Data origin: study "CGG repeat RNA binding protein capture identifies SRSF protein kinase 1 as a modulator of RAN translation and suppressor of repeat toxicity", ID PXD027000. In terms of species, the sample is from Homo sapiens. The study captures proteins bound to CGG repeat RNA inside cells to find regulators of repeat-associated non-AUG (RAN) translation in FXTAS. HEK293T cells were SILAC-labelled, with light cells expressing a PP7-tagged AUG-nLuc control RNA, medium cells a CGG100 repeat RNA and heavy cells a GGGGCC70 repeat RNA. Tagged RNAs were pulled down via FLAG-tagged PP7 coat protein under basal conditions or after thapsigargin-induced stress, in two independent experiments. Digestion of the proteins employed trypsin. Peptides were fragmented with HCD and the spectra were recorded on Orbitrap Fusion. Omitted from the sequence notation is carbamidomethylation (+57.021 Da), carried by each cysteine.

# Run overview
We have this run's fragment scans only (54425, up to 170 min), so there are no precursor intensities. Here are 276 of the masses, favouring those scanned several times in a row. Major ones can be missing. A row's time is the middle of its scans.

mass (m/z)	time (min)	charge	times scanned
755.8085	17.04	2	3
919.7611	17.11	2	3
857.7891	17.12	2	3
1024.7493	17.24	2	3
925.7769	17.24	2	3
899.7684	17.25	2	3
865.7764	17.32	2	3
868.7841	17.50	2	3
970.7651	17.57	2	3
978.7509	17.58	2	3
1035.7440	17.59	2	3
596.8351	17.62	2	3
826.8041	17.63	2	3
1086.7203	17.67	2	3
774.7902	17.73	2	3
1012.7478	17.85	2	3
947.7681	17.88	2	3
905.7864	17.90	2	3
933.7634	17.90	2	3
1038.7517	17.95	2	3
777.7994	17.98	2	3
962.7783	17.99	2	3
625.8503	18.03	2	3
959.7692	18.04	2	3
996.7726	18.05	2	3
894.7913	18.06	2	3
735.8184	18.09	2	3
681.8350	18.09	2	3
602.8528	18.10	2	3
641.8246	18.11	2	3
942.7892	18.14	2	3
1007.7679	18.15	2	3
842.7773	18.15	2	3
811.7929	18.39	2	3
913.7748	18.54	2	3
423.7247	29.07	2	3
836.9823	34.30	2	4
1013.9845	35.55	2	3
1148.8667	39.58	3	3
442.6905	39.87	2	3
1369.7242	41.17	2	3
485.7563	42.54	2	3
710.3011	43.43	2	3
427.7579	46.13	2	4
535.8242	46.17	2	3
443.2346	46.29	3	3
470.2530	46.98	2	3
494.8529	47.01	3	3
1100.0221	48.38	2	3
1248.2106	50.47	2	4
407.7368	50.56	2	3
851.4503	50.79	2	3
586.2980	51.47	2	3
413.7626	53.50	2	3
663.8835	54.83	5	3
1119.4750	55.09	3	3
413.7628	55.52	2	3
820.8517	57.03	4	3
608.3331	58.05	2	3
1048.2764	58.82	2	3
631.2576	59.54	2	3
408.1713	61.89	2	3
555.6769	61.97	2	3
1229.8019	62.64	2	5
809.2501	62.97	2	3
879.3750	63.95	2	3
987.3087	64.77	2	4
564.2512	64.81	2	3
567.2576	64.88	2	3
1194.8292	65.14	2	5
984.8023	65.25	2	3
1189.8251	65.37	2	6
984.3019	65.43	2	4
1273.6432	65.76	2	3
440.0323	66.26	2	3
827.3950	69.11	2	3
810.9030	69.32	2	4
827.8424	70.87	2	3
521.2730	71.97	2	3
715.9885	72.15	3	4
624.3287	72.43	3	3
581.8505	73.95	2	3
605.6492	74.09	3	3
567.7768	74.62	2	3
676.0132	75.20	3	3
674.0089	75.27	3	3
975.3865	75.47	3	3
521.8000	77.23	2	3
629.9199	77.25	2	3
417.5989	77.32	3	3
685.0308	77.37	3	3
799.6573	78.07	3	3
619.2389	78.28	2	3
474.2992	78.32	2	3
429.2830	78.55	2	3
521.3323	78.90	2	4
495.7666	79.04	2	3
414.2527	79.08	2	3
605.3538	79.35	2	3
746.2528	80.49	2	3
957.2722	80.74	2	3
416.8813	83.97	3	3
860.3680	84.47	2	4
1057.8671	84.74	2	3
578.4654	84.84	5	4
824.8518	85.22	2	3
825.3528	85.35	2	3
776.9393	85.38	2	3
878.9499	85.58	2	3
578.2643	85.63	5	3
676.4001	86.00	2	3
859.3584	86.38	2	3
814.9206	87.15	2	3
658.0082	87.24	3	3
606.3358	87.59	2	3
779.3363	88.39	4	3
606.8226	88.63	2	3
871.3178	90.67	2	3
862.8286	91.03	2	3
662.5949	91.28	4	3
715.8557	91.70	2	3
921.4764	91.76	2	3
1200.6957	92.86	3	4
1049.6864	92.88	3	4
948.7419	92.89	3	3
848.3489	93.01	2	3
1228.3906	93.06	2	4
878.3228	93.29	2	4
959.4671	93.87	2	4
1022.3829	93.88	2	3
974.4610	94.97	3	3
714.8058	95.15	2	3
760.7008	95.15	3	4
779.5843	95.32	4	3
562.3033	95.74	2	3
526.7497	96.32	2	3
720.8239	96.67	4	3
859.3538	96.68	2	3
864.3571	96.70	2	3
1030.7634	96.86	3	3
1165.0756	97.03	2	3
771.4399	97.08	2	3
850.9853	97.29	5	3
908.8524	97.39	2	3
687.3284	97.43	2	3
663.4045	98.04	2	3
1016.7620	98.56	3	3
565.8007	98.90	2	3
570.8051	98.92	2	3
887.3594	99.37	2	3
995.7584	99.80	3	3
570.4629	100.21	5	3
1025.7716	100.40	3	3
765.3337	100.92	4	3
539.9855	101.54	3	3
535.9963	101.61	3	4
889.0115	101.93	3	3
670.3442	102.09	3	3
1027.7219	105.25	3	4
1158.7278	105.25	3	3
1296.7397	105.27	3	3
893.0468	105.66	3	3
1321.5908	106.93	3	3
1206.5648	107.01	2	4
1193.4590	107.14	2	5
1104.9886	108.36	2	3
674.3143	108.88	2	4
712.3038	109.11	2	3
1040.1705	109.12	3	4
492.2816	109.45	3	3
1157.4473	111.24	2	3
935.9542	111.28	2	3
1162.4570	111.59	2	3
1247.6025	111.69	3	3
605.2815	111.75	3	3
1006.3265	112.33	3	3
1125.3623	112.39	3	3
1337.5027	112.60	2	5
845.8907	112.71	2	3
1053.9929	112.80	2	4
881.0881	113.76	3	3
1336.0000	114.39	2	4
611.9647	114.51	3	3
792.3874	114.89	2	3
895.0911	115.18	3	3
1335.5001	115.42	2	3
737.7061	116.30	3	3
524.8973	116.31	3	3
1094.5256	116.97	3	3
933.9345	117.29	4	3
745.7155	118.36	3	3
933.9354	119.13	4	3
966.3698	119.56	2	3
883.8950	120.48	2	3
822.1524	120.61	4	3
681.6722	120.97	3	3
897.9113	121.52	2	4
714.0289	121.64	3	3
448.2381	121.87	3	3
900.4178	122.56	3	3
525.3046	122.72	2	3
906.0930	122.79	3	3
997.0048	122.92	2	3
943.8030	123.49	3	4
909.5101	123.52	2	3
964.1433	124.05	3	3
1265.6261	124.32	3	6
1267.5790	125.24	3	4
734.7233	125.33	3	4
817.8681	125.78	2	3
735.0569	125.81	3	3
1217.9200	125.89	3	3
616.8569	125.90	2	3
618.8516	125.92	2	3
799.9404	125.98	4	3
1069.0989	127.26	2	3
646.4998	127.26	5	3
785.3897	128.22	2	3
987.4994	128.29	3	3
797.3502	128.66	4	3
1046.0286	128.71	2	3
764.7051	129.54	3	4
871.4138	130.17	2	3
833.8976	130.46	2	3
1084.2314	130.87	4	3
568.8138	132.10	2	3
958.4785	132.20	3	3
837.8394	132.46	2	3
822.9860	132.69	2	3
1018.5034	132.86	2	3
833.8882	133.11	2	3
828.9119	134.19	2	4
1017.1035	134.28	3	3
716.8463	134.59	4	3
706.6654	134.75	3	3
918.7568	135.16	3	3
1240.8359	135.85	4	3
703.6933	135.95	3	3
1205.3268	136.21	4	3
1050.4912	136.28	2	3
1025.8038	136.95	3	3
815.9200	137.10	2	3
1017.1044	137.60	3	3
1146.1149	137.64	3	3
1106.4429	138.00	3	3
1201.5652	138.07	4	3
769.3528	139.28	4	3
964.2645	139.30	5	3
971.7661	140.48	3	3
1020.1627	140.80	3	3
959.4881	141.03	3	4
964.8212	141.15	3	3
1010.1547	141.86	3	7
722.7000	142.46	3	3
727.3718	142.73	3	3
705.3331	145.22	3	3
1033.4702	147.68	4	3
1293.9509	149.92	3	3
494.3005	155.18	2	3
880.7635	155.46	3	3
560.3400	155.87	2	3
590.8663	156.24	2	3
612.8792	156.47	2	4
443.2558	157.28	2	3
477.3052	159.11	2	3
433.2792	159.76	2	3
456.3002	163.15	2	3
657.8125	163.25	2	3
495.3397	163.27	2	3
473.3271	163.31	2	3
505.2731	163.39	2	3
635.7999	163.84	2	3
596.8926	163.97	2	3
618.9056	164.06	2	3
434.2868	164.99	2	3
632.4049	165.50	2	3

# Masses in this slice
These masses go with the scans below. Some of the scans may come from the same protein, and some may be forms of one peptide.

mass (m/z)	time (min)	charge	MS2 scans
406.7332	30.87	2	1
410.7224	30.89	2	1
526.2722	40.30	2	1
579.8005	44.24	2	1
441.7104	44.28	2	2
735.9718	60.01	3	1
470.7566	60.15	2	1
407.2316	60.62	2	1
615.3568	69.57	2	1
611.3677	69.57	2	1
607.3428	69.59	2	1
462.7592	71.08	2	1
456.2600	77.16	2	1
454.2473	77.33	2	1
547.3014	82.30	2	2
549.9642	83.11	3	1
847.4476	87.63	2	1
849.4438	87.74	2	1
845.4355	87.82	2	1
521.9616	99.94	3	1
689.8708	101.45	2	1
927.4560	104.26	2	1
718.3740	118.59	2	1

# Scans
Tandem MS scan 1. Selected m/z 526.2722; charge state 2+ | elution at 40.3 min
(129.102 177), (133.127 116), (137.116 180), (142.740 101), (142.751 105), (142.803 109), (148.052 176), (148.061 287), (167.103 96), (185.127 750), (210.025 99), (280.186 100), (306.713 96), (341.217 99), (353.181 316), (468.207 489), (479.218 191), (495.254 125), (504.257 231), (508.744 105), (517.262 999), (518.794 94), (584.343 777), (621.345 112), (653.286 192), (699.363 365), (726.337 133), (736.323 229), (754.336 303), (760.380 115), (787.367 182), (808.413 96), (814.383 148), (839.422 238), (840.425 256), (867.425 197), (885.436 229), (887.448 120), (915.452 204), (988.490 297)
Assigned peaks: 185.127: y1 | 353.181: b3 | 468.207: b4 | 517.262: precursor-18^2+ | 584.343: y5 | 653.286: b6 | 699.363: y6 | 726.337: a7 | 736.323: b7-18 | 754.336: b7 | 814.383: y7 | 839.422: a8 | 840.425: a8 isotope | 867.425: b8 | 885.436: y8
Possible peptides:
1) R[Label:13C(6)15N(4)]ADDNATIR[Label:13C(6)15N(4)]: 0.99
Protein: Eukaryotic translation initiation factor 3 subunit G (EIF3G, O75821)

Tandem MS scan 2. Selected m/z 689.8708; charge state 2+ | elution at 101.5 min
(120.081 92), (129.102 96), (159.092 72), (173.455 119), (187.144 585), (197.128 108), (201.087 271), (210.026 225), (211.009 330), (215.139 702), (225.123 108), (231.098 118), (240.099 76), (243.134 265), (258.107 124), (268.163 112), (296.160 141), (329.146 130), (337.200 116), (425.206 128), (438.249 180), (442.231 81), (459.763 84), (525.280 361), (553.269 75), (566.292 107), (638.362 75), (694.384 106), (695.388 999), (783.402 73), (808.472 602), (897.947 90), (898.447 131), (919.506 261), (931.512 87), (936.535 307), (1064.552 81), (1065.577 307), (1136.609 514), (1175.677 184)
Assigned peaks: 201.087: internal AE | 215.139: a2 | 225.123: b2-18 | 240.099: internal EQ-18 | 243.134: b2 | 258.107: internal EQ | 296.160: b3-18 | 329.146: internal AEQ | 337.200: y3 | 425.206: b4-18 | 438.249: y4 | 442.231: internal LAEQ | 459.763: y9-18^2+ | 525.280: y5 | 553.269: b5-18 | 638.362: y6 | 695.388: y7 | 808.472: y8 | 919.506: y9-17 | 936.535: y9 | 1065.577: y10 | 1136.609: y11
Possible peptides:
1) ELAEQLGLSTGEK[Label:2H(4)]: 0.99
Protein: Eukaryotic translation initiation factor 3 subunit G (EIF3G, O75821)

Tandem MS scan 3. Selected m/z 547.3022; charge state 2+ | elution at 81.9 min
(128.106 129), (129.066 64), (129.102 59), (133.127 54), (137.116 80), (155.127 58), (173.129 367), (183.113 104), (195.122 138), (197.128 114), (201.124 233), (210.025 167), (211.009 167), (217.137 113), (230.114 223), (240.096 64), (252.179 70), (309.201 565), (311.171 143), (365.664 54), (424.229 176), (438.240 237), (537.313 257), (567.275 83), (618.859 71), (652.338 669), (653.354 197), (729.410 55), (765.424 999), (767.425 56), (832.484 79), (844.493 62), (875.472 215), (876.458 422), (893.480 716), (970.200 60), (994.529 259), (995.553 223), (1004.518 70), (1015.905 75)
Assigned peaks: 137.116: y1-18 | 155.127: y1 | 173.129: a2 | 183.113: b2-18 | 201.124: b2 | 230.114: internal TQ | 252.179: y2 | 309.201: y3 | 311.171: b3-18 | 424.229: y4 | 438.240: y8-18^2+ | 537.313: y5 | 652.338: y6 | 653.354: b6-17 | 765.424: y7 | 875.472: y8-18 | 876.458: y8-17 | 893.480: y8 | 994.529: y9
Possible peptides:
1) VTQLDLDGPK[Label:13C(6)15N(2)]: 0.99
Protein: 28 kDa heat- and acid-stable phosphoprotein (PDAP1, Q13442)

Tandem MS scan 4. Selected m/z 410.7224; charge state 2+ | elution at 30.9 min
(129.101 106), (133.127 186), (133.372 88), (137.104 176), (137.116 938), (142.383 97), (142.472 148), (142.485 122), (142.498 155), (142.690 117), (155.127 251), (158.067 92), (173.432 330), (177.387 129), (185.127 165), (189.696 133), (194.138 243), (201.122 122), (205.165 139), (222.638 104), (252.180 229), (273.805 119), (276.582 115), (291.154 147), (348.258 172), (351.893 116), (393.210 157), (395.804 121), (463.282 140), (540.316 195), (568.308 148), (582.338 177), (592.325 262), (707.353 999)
Assigned peaks: 137.116: y1-18 | 155.127: y1 | 201.122: a2 | 348.258: y3 | 463.282: y4 | 592.325: y5 | 707.353: y6
Possible peptides:
1) IDEDGK[Label:13C(6)15N(2)]K[Label:13C(6)15N(2)]: 0.85
2) LDEDGK[Label:13C(6)15N(2)]K[Label:13C(6)15N(2)]: 0.10
I/L variants: identical fragment masses.
Protein: Eukaryotic translation initiation factor 3 subunit G (EIF3G, O75821) (or a close relative)

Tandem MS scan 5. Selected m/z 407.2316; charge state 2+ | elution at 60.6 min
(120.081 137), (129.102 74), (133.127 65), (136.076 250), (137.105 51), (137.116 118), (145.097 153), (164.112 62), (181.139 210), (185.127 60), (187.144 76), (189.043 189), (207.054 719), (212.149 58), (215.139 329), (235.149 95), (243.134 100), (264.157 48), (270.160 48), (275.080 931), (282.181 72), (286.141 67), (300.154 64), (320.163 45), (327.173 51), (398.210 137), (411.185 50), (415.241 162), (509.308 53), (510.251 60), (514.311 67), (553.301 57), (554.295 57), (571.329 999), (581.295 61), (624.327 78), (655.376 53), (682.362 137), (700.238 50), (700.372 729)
Assigned peaks: 136.076: Y immonium | 164.112: y1-17 | 181.139: y1 | 215.139: a2 | 235.149: y2-17 | 243.134: b2 | 286.141: internal EGV | 300.154: b3 | 320.163: internal GVY | 398.210: y3-17 | 415.241: y3 | 514.311: y4 | 571.329: y5 | 682.362: y6-18 | 700.372: y6
Possible peptides:
1) IEGVYAR[Label:13C(6)]: 0.99
Protein: Large ribosomal subunit protein eL33 (RPL35A, P18077)

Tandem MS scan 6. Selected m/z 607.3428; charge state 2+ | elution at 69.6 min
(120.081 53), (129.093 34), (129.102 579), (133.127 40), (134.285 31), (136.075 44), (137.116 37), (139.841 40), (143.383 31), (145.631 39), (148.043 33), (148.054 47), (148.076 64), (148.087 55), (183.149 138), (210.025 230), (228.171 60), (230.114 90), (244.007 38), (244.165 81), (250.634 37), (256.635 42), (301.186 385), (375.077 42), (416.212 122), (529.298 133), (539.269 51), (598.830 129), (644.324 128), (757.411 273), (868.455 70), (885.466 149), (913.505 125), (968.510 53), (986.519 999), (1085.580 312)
Assigned peaks: 129.102: y1-18 | 228.171: b2 | 230.114: internal TQ | 244.165: y2 | 256.635: y5-17^2+ | 301.186: y3 | 416.212: y4 | 529.298: y5 | 598.830: precursor-17^2+ | 644.324: y6 | 757.411: y7 | 868.455: y8-17 | 885.466: y8 | 913.505: b8 | 968.510: y9-18 | 986.519: y9 | 1085.580: y10
Possible peptides:
1) KVTQLDLDGPK: 0.99
Protein: 28 kDa heat- and acid-stable phosphoprotein (PDAP1, Q13442)

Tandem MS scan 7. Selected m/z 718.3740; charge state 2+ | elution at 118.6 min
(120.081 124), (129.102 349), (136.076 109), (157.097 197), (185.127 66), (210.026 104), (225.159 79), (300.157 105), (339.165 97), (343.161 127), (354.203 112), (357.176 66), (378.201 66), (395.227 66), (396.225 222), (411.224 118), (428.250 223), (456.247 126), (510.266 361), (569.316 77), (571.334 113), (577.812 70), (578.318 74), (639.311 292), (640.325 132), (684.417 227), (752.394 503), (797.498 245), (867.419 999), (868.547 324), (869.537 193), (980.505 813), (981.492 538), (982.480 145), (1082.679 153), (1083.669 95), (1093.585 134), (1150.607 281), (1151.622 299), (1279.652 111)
Assigned peaks: 129.102: a2 | 157.097: b2 | 185.127: y1 | 300.157: internal EGL | 339.165: internal IEN-18 | 343.161: b4 | 357.176: internal IEN | 396.225: y3 | 428.250: a5 | 456.247: b5 | 510.266: y4 | 639.311: y5 | 640.325: y11^2+ | 752.394: y6 | 867.419: y7 | 980.505: y8 | 1093.585: y9 | 1150.607: y10 | 1279.652: y11
Possible peptides:
1) GVEGLIDIENPNR[Label:13C(6)15N(4)]: 0.99
Protein: 28 kDa heat- and acid-stable phosphoprotein (PDAP1, Q13442)

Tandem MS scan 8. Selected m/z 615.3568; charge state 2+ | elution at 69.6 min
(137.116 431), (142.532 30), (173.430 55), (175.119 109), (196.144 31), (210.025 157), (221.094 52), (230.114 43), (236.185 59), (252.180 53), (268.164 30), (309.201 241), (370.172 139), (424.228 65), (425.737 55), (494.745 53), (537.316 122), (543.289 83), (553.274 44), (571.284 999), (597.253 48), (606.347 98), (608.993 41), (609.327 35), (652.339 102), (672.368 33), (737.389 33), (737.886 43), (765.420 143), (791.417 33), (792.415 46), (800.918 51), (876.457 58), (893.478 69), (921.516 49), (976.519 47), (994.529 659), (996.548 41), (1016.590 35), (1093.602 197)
Relative to scan 3, this peptide measures about 136.11 Da heavier. Shared peaks include scan 3's y2, y3, y4, y5, y6, y7, y8 and y9.
Assigned peaks: 137.116: y1-18 | 230.114: internal TQ | 236.185: b2 | 252.180: y2 | 309.201: y3 | 424.228: y4 | 537.316: y5 | 606.347: precursor-18^2+ | 652.339: y6 | 765.420: y7 | 876.457: y8-17 | 893.478: y8 | 921.516: b8 | 976.519: y9-18 | 994.529: y9 | 1093.602: y10
Possible peptides:
1) K[Label:13C(6)15N(2)]VTQLDLDGPK[Label:13C(6)15N(2)]: 0.99
Protein: 28 kDa heat- and acid-stable phosphoprotein (PDAP1, Q13442)

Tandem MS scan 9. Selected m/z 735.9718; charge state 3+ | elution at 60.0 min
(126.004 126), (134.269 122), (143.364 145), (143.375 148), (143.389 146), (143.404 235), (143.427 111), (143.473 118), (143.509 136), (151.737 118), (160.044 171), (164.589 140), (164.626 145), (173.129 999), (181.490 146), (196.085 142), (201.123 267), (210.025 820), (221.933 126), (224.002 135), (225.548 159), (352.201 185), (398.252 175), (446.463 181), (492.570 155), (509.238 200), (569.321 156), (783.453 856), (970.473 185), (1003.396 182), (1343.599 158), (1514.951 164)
Assigned peaks: 173.129: a2 | 201.123: b2 | 970.473: y7 | 1003.396: y16^2+ | 1343.599: y10
Possible peptides:
1) SLDSDESEDEEDDYQQK[Label:13C(6)15N(2)]R[Label:13C(6)15N(4)]: 0.60
Protein: 28 kDa heat- and acid-stable phosphoprotein (PDAP1, Q13442), if the peptide is right

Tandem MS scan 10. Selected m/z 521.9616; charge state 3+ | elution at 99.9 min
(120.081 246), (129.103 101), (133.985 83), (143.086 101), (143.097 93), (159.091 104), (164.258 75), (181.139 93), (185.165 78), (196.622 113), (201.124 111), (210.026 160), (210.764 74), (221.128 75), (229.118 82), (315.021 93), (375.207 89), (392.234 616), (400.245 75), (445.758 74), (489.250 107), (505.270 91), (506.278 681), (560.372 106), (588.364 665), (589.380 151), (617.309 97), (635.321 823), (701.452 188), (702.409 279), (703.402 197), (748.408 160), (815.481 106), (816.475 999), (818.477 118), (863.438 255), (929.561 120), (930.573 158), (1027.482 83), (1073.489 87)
Assigned peaks: 181.139: y1 | 196.622: y3^2+ | 201.124: b4-17^2+ | 229.118: internal VE | 375.207: y3-17 | 392.234: y3 | 400.245: b4-18 | 489.250: y4-17 | 506.278: y4 | 560.372: a6 | 588.364: b6 | 617.309: y5-18 | 635.321: y5 | 701.452: b7 | 748.408: y6 | 816.475: b8 | 863.438: y7 | 929.561: b9
Possible peptides:
1) K[Label:2H(4)]GVEGLIDIENPNR[Label:13C(6)]: 0.99
Protein: 28 kDa heat- and acid-stable phosphoprotein (PDAP1, Q13442)

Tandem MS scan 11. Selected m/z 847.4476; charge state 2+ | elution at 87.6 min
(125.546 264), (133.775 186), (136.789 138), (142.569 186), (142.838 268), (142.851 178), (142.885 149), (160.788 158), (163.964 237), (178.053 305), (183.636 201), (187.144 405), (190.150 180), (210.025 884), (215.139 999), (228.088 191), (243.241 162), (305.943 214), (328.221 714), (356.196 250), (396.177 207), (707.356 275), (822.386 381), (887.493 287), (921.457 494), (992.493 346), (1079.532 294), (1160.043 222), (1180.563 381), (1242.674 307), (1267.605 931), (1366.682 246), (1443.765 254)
Assigned peaks: 187.144: a2 | 215.139: b2 | 328.221: b3 | 707.356: y6 | 822.386: y7 | 921.457: y8 | 992.493: y9 | 1079.532: y10 | 1180.563: y11 | 1267.605: y12 | 1366.682: y13
Possible peptides:
1) TLLVSTSAVDNNEAQK[Label:2H(4)]: 0.99
Protein: RNA-binding protein 26 (RBM26, Q5T8P6)

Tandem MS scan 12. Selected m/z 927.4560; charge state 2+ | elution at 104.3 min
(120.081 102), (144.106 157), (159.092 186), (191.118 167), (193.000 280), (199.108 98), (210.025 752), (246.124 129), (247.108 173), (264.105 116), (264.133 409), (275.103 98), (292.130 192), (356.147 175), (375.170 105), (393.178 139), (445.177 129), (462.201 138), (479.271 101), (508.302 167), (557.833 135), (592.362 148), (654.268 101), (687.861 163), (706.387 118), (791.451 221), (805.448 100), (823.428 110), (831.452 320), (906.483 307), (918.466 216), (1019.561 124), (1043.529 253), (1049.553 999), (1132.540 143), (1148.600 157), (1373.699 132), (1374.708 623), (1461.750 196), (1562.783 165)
Assigned peaks: 264.133: a2 | 275.103: b2-17 | 292.130: b2 | 356.147: internal PEE | 375.170: b3-18 | 393.178: b3 | 462.201: b4-18 | 479.271: y4 | 592.362: y5 | 687.861: y12^2+ | 791.451: y7 | 906.483: y8 | 918.466: precursor-18^2+ | 1019.561: y9 | 1148.600: y10 | 1374.708: y12 | 1461.750: y13 | 1562.783: y14
Possible peptides:
1) QYTSPEEIDAQLQAEK[Label:2H(4)]: 0.99
Protein: 28 kDa heat- and acid-stable phosphoprotein (PDAP1, Q13442)

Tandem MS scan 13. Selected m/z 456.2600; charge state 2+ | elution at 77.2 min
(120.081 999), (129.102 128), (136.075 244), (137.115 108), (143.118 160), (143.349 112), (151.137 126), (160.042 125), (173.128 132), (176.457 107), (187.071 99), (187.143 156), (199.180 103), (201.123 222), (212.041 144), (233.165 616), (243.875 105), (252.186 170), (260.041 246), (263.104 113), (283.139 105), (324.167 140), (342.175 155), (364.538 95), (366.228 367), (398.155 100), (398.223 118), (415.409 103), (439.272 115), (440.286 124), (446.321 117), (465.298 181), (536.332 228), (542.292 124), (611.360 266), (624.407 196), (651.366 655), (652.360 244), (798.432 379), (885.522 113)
Assigned peaks: 120.081: F immonium | 151.137: y1 | 187.071: internal DA | 233.165: a2 | 252.186: y2 | 263.104: internal FD | 366.228: y3 | 465.298: y4 | 536.332: y5 | 651.366: y6 | 798.432: y7
Possible peptides:
1) LFDAVNTK[Label:2H(4)]: 0.99
Protein: RNA-binding protein 26 (RBM26, Q5T8P6)

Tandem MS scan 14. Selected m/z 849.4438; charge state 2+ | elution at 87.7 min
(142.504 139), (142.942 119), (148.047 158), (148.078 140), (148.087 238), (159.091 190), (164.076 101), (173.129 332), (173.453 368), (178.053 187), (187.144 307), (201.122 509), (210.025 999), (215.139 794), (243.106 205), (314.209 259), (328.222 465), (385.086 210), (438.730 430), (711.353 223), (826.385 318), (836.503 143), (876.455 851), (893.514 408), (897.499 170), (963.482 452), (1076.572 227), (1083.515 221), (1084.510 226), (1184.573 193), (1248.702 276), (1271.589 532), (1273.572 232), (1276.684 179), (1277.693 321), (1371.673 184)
Relative to scan 11, this peptide measures about 3.99 Da heavier. Shared peaks include that scan's b2 and b3. Shifted by that mass: that scan's y6 to 711.353, y7 to 826.385, y10 to 1083.515, y11 to 1184.573, y12 to 1271.589.
Assigned peaks: 187.144: a2 | 215.139: b2 | 328.222: b3 | 711.353: y6 | 826.385: y7 | 1083.515: y10 | 1084.510: y10 isotope | 1184.573: y11 | 1271.589: y12
Possible peptides:
1) TLLVSTSAVDNNEAQK[Label:13C(6)15N(2)]: 0.90
Protein: RNA-binding protein 26 (RBM26, Q5T8P6)

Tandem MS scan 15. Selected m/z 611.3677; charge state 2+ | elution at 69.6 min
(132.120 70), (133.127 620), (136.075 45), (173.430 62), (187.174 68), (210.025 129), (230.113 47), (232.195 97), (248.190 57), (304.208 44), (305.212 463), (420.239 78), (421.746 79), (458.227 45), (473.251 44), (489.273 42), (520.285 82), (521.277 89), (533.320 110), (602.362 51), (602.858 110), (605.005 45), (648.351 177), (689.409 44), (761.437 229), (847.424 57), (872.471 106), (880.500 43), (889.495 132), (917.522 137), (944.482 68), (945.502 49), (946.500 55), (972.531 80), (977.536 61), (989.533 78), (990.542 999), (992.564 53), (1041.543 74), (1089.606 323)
Assigned peaks: 133.127: y1-18 | 230.113: internal TQ | 232.195: b2 | 248.190: y2 | 305.212: y3 | 420.239: y4 | 458.227: internal TQLD | 533.320: y5 | 602.362: precursor-18^2+ | 602.858: precursor-17^2+ | 648.351: y6 | 689.409: b6 | 761.437: y7 | 872.471: y8-17 | 889.495: y8 | 917.522: b8 | 972.531: y9-18 | 990.542: y9 | 1089.606: y10
Possible peptides:
1) K[Label:2H(4)]VTQLDLDGPK[Label:2H(4)]: 0.99
Protein: 28 kDa heat- and acid-stable phosphoprotein (PDAP1, Q13442)

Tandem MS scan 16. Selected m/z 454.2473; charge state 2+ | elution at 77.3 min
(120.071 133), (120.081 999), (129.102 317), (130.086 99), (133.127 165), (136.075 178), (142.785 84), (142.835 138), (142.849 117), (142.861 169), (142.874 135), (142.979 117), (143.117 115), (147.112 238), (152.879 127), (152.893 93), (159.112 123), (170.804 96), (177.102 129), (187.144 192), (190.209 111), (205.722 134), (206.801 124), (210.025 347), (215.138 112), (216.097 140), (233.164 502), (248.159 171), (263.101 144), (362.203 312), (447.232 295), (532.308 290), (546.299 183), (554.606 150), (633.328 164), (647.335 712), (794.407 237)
Compared with scan 13, this peptide measures about 4.03 Da lighter. Shifted by that mass: scan 13's y1 to 147.112, y2 to 248.159, y3 to 362.203, y5 to 532.308, y6 to 647.335.
Assigned peaks: 120.081: F immonium | 129.102: y1-18 | 130.086: y1-17 | 147.112: y1 | 216.097: internal NT | 233.164: a2 | 248.159: y2 | 263.101: internal FD | 362.203: y3 | 532.308: y5 | 546.299: b5 | 647.335: y6 | 794.407: y7
Possible peptides:
1) LFDAVNTK: 0.99
Protein: RNA-binding protein 26 (RBM26, Q5T8P6)

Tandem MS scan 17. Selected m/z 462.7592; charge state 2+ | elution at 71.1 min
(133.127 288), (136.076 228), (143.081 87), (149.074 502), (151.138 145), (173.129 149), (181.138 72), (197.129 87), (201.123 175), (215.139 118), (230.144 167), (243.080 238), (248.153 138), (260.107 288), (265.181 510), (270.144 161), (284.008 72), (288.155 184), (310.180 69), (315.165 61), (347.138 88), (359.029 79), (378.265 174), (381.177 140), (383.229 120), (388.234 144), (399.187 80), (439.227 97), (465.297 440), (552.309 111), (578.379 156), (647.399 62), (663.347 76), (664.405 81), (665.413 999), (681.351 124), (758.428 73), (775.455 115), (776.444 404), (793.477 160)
Assigned peaks: 133.127: y1-18 | 151.138: y1 | 173.129: internal SL-28 | 201.123: internal SL | 243.080: b2-17 | 248.153: y2-17 | 260.107: b2 | 265.181: y2 | 270.144: internal SLS-18 | 288.155: internal SLS | 315.165: internal SLN | 347.138: b3 | 378.265: y3 | 388.234: y7-18^2+ | 465.297: y4 | 578.379: y5 | 647.399: y6-18 | 665.413: y6 | 775.455: y7-18 | 776.444: y7-17 | 793.477: y7
Possible peptides:
1) MQSLSLNK[Label:2H(4)]: 0.99
Protein: 28 kDa heat- and acid-stable phosphoprotein (PDAP1, Q13442)

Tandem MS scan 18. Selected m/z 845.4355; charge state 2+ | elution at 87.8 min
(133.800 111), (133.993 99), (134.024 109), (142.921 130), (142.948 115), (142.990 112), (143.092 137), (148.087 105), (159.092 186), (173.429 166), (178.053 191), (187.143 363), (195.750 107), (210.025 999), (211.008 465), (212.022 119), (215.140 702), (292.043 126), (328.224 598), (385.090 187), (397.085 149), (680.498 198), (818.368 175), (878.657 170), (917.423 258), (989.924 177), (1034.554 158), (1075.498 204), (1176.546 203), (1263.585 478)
Compared with scan 11, the neutral mass is about 4.02 Da lighter. Recurring here: scan 11's b2 and b3. Shifted by that mass: scan 11's y7 to 818.368, y8 to 917.423, y10 to 1075.498, y11 to 1176.546, y12 to 1263.585.
Assigned peaks: 187.143: a2 | 215.140: b2 | 328.224: b3 | 818.368: y7 | 917.423: y8 | 1075.498: y10 | 1176.546: y11 | 1263.585: y12
Possible peptides:
1) TLLVSTSAVDNNEAQK: 0.90
Protein: RNA-binding protein 26 (RBM26, Q5T8P6)

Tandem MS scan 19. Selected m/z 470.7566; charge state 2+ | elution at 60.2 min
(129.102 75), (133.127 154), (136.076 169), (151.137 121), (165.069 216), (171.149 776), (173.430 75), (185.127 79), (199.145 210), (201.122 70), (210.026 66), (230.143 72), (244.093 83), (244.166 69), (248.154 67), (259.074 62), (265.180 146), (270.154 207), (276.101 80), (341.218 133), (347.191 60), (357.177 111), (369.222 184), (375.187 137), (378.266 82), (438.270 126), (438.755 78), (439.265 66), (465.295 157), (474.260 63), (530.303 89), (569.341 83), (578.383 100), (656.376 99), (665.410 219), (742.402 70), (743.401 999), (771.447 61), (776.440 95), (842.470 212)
Relative to scan 17, the neutral mass is about 15.99 Da heavier. The peaks in common include that scan's y1, y2, y3, y4, y5 and y6. Moved by the same mass: that scan's b2 to 276.101.
Assigned peaks: 133.127: y1-18 | 151.137: y1 | 248.154: y2-17 | 259.074: b2-17 | 265.180: y2 | 276.101: b2 | 378.266: y3 | 438.755: precursor-64^2+ | 465.295: y4 | 578.383: y5 | 665.410: y6 | 776.440: y7-17
Possible peptides:
1) M[Oxidation]QSLSLNK[Label:2H(4)]: 0.99
Protein: 28 kDa heat- and acid-stable phosphoprotein (PDAP1, Q13442)

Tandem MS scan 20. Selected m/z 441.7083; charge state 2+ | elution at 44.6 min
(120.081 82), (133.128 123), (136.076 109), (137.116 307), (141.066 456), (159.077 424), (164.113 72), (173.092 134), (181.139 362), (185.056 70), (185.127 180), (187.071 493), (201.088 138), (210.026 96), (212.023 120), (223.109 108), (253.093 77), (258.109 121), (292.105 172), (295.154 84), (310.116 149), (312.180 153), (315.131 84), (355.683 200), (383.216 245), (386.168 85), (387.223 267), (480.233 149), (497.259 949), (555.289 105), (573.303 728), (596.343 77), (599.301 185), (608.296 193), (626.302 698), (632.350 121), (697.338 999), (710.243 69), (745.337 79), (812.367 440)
Assigned peaks: 185.127: y1 | 292.105: b3-18 | 310.116: b3 | 355.683: y5^2+ | 387.223: y3 | 555.289: y4-18 | 573.303: y4
Possible peptides:
1) GDHWTTR[Label:13C(6)15N(4)]: 0.99
Protein: Eukaryotic translation initiation factor 3 subunit G (EIF3G, O75821)

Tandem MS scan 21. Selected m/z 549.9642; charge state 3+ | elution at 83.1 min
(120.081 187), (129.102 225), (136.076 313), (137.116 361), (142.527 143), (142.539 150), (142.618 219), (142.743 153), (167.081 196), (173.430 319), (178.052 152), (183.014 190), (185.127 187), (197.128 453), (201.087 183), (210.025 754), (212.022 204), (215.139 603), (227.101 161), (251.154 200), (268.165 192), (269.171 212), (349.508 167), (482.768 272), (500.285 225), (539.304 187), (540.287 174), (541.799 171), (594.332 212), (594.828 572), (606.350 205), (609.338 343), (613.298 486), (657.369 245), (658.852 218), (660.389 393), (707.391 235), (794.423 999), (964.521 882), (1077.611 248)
Compared with scan 2, this peptide measures about 269.14 Da heavier. Moved by the same mass: that scan's y4 to 707.391 (y6 here), y5 to 794.423 (y7 here), y7 to 964.521 (y9 here), y8 to 1077.611 (y10 here).
Assigned peaks: 137.116: y1-18 | 215.139: a2 | 482.768: y9^2+ | 539.304: y10^2+ | 594.332: y11-18^2+ | 594.828: y11-17^2+ | 658.852: y12-18^2+ | 707.391: y6 | 794.423: y7 | 964.521: y9 | 1077.611: y10
Possible peptides:
1) ELAEQLGLSTGEK[Label:13C(6)15N(2)]EK[Label:13C(6)15N(2)]: 0.80
Protein: Eukaryotic translation initiation factor 3 subunit G (EIF3G, O75821), if the peptide is right

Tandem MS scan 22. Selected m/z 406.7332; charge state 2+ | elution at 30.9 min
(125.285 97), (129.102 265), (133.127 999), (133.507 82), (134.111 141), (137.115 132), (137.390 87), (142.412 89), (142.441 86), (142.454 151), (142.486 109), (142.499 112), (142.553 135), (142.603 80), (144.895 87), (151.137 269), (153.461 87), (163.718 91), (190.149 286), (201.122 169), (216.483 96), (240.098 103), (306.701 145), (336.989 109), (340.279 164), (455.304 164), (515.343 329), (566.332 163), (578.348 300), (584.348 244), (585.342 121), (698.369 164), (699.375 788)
Against scan 4, the neutral mass is about 7.98 Da lighter. Moved by the same mass: that scan's y3 to 340.279, y4 to 455.304, y5 to 584.348, y6 to 699.375.
Assigned peaks: 133.127: y1-18 | 134.111: y1-17 | 151.137: y1 | 201.122: a2 | 340.279: y3 | 455.304: y4 | 566.332: y5-18 | 584.348: y5 | 699.375: y6
Possible peptides:
1) IDEDGK[Label:2H(4)]K[Label:2H(4)]: 0.85
2) LDEDGK[Label:2H(4)]K[Label:2H(4)]: 0.10
I/L variants: identical fragment masses.
Protein: Eukaryotic translation initiation factor 3 subunit G (EIF3G, O75821) (or a close relative)

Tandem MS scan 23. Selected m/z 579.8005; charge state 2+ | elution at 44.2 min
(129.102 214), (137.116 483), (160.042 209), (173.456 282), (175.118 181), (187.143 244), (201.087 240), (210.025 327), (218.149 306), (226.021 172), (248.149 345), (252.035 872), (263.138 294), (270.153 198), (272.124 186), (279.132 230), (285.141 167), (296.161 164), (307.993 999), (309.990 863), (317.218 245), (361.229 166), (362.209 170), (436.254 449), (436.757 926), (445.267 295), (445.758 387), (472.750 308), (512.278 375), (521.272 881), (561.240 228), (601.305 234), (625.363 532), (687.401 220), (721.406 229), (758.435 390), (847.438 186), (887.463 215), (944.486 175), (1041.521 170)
Assigned peaks: 201.087: b2 | 272.124: b3 | 687.401: y7 | 758.435: y8 | 887.463: y9
Possible peptides:
1) AEAEAAAVHGAR[Label:13C(6)]: 0.45
Protein: RNA-binding protein 26 (RBM26, Q5T8P6), if the peptide is right

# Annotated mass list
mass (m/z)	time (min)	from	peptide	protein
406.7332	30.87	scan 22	IDEDGK[Label:2H(4)]K[Label:2H(4)]	EIF3G (or a close relative)
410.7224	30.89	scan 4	IDEDGK[Label:13C(6)15N(2)]K[Label:13C(6)15N(2)]	EIF3G (or a close relative)
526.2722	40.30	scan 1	R[Label:13C(6)15N(4)]ADDNATIR[Label:13C(6)15N(4)]	EIF3G
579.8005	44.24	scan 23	AEAEAAAVHGAR[Label:13C(6)] (only a guess)	RBM26, if the peptide is right
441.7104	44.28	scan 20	GDHWTTR[Label:13C(6)15N(4)]	EIF3G
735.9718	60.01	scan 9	SLDSDESEDEEDDYQQK[Label:13C(6)15N(2)]R[Label:13C(6)15N(4)] (uncertain)	PDAP1, if the peptide is right
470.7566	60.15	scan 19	M[Oxidation]QSLSLNK[Label:2H(4)]	PDAP1
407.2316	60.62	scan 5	IEGVYAR[Label:13C(6)]	RPL35A
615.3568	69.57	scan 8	K[Label:13C(6)15N(2)]VTQLDLDGPK[Label:13C(6)15N(2)]	PDAP1
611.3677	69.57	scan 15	K[Label:2H(4)]VTQLDLDGPK[Label:2H(4)]	PDAP1
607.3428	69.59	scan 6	KVTQLDLDGPK	PDAP1
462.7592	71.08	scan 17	MQSLSLNK[Label:2H(4)]	PDAP1
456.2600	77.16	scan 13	LFDAVNTK[Label:2H(4)]	RBM26
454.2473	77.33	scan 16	LFDAVNTK	RBM26
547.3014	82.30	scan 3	VTQLDLDGPK[Label:13C(6)15N(2)]	PDAP1
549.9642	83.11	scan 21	ELAEQLGLSTGEK[Label:13C(6)15N(2)]EK[Label:13C(6)15N(2)] (uncertain)	EIF3G, if the peptide is right
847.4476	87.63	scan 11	TLLVSTSAVDNNEAQK[Label:2H(4)]	RBM26
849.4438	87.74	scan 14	TLLVSTSAVDNNEAQK[Label:13C(6)15N(2)]	RBM26
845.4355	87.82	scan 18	TLLVSTSAVDNNEAQK	RBM26
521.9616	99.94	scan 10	K[Label:2H(4)]GVEGLIDIENPNR[Label:13C(6)]	PDAP1
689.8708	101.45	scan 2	ELAEQLGLSTGEK[Label:2H(4)]	EIF3G
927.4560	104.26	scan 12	QYTSPEEIDAQLQAEK[Label:2H(4)]	PDAP1
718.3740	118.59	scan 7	GVEGLIDIENPNR[Label:13C(6)15N(4)]	PDAP1

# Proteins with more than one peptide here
- Scans 1, 2, 4, 20 and 22: 4 peptides of Eukaryotic translation initiation factor 3 subunit G (EIF3G, O75821). These scans cover residues 72-78, 162-168, 181-193 and 234-242 of its 320 residues. 1 of the peptides could also come from a close relative. Scan 21 may belong here too.
- Scans 3, 6, 7, 8, 10, 12, 15, 17 and 19: 6 peptides of 28 kDa heat- and acid-stable phosphoprotein (PDAP1, Q13442). These scans cover residues 16-31, 75-88, 95-105 and 174-181 of its 181 residues. Scan 9 may belong here too.
- Scans 11, 13, 14, 16 and 18: 2 peptides of RNA-binding protein 26 (RBM26, Q5T8P6). These scans cover residues 72-79 and 710-725 of its 1007 residues. Scan 23 may belong here too.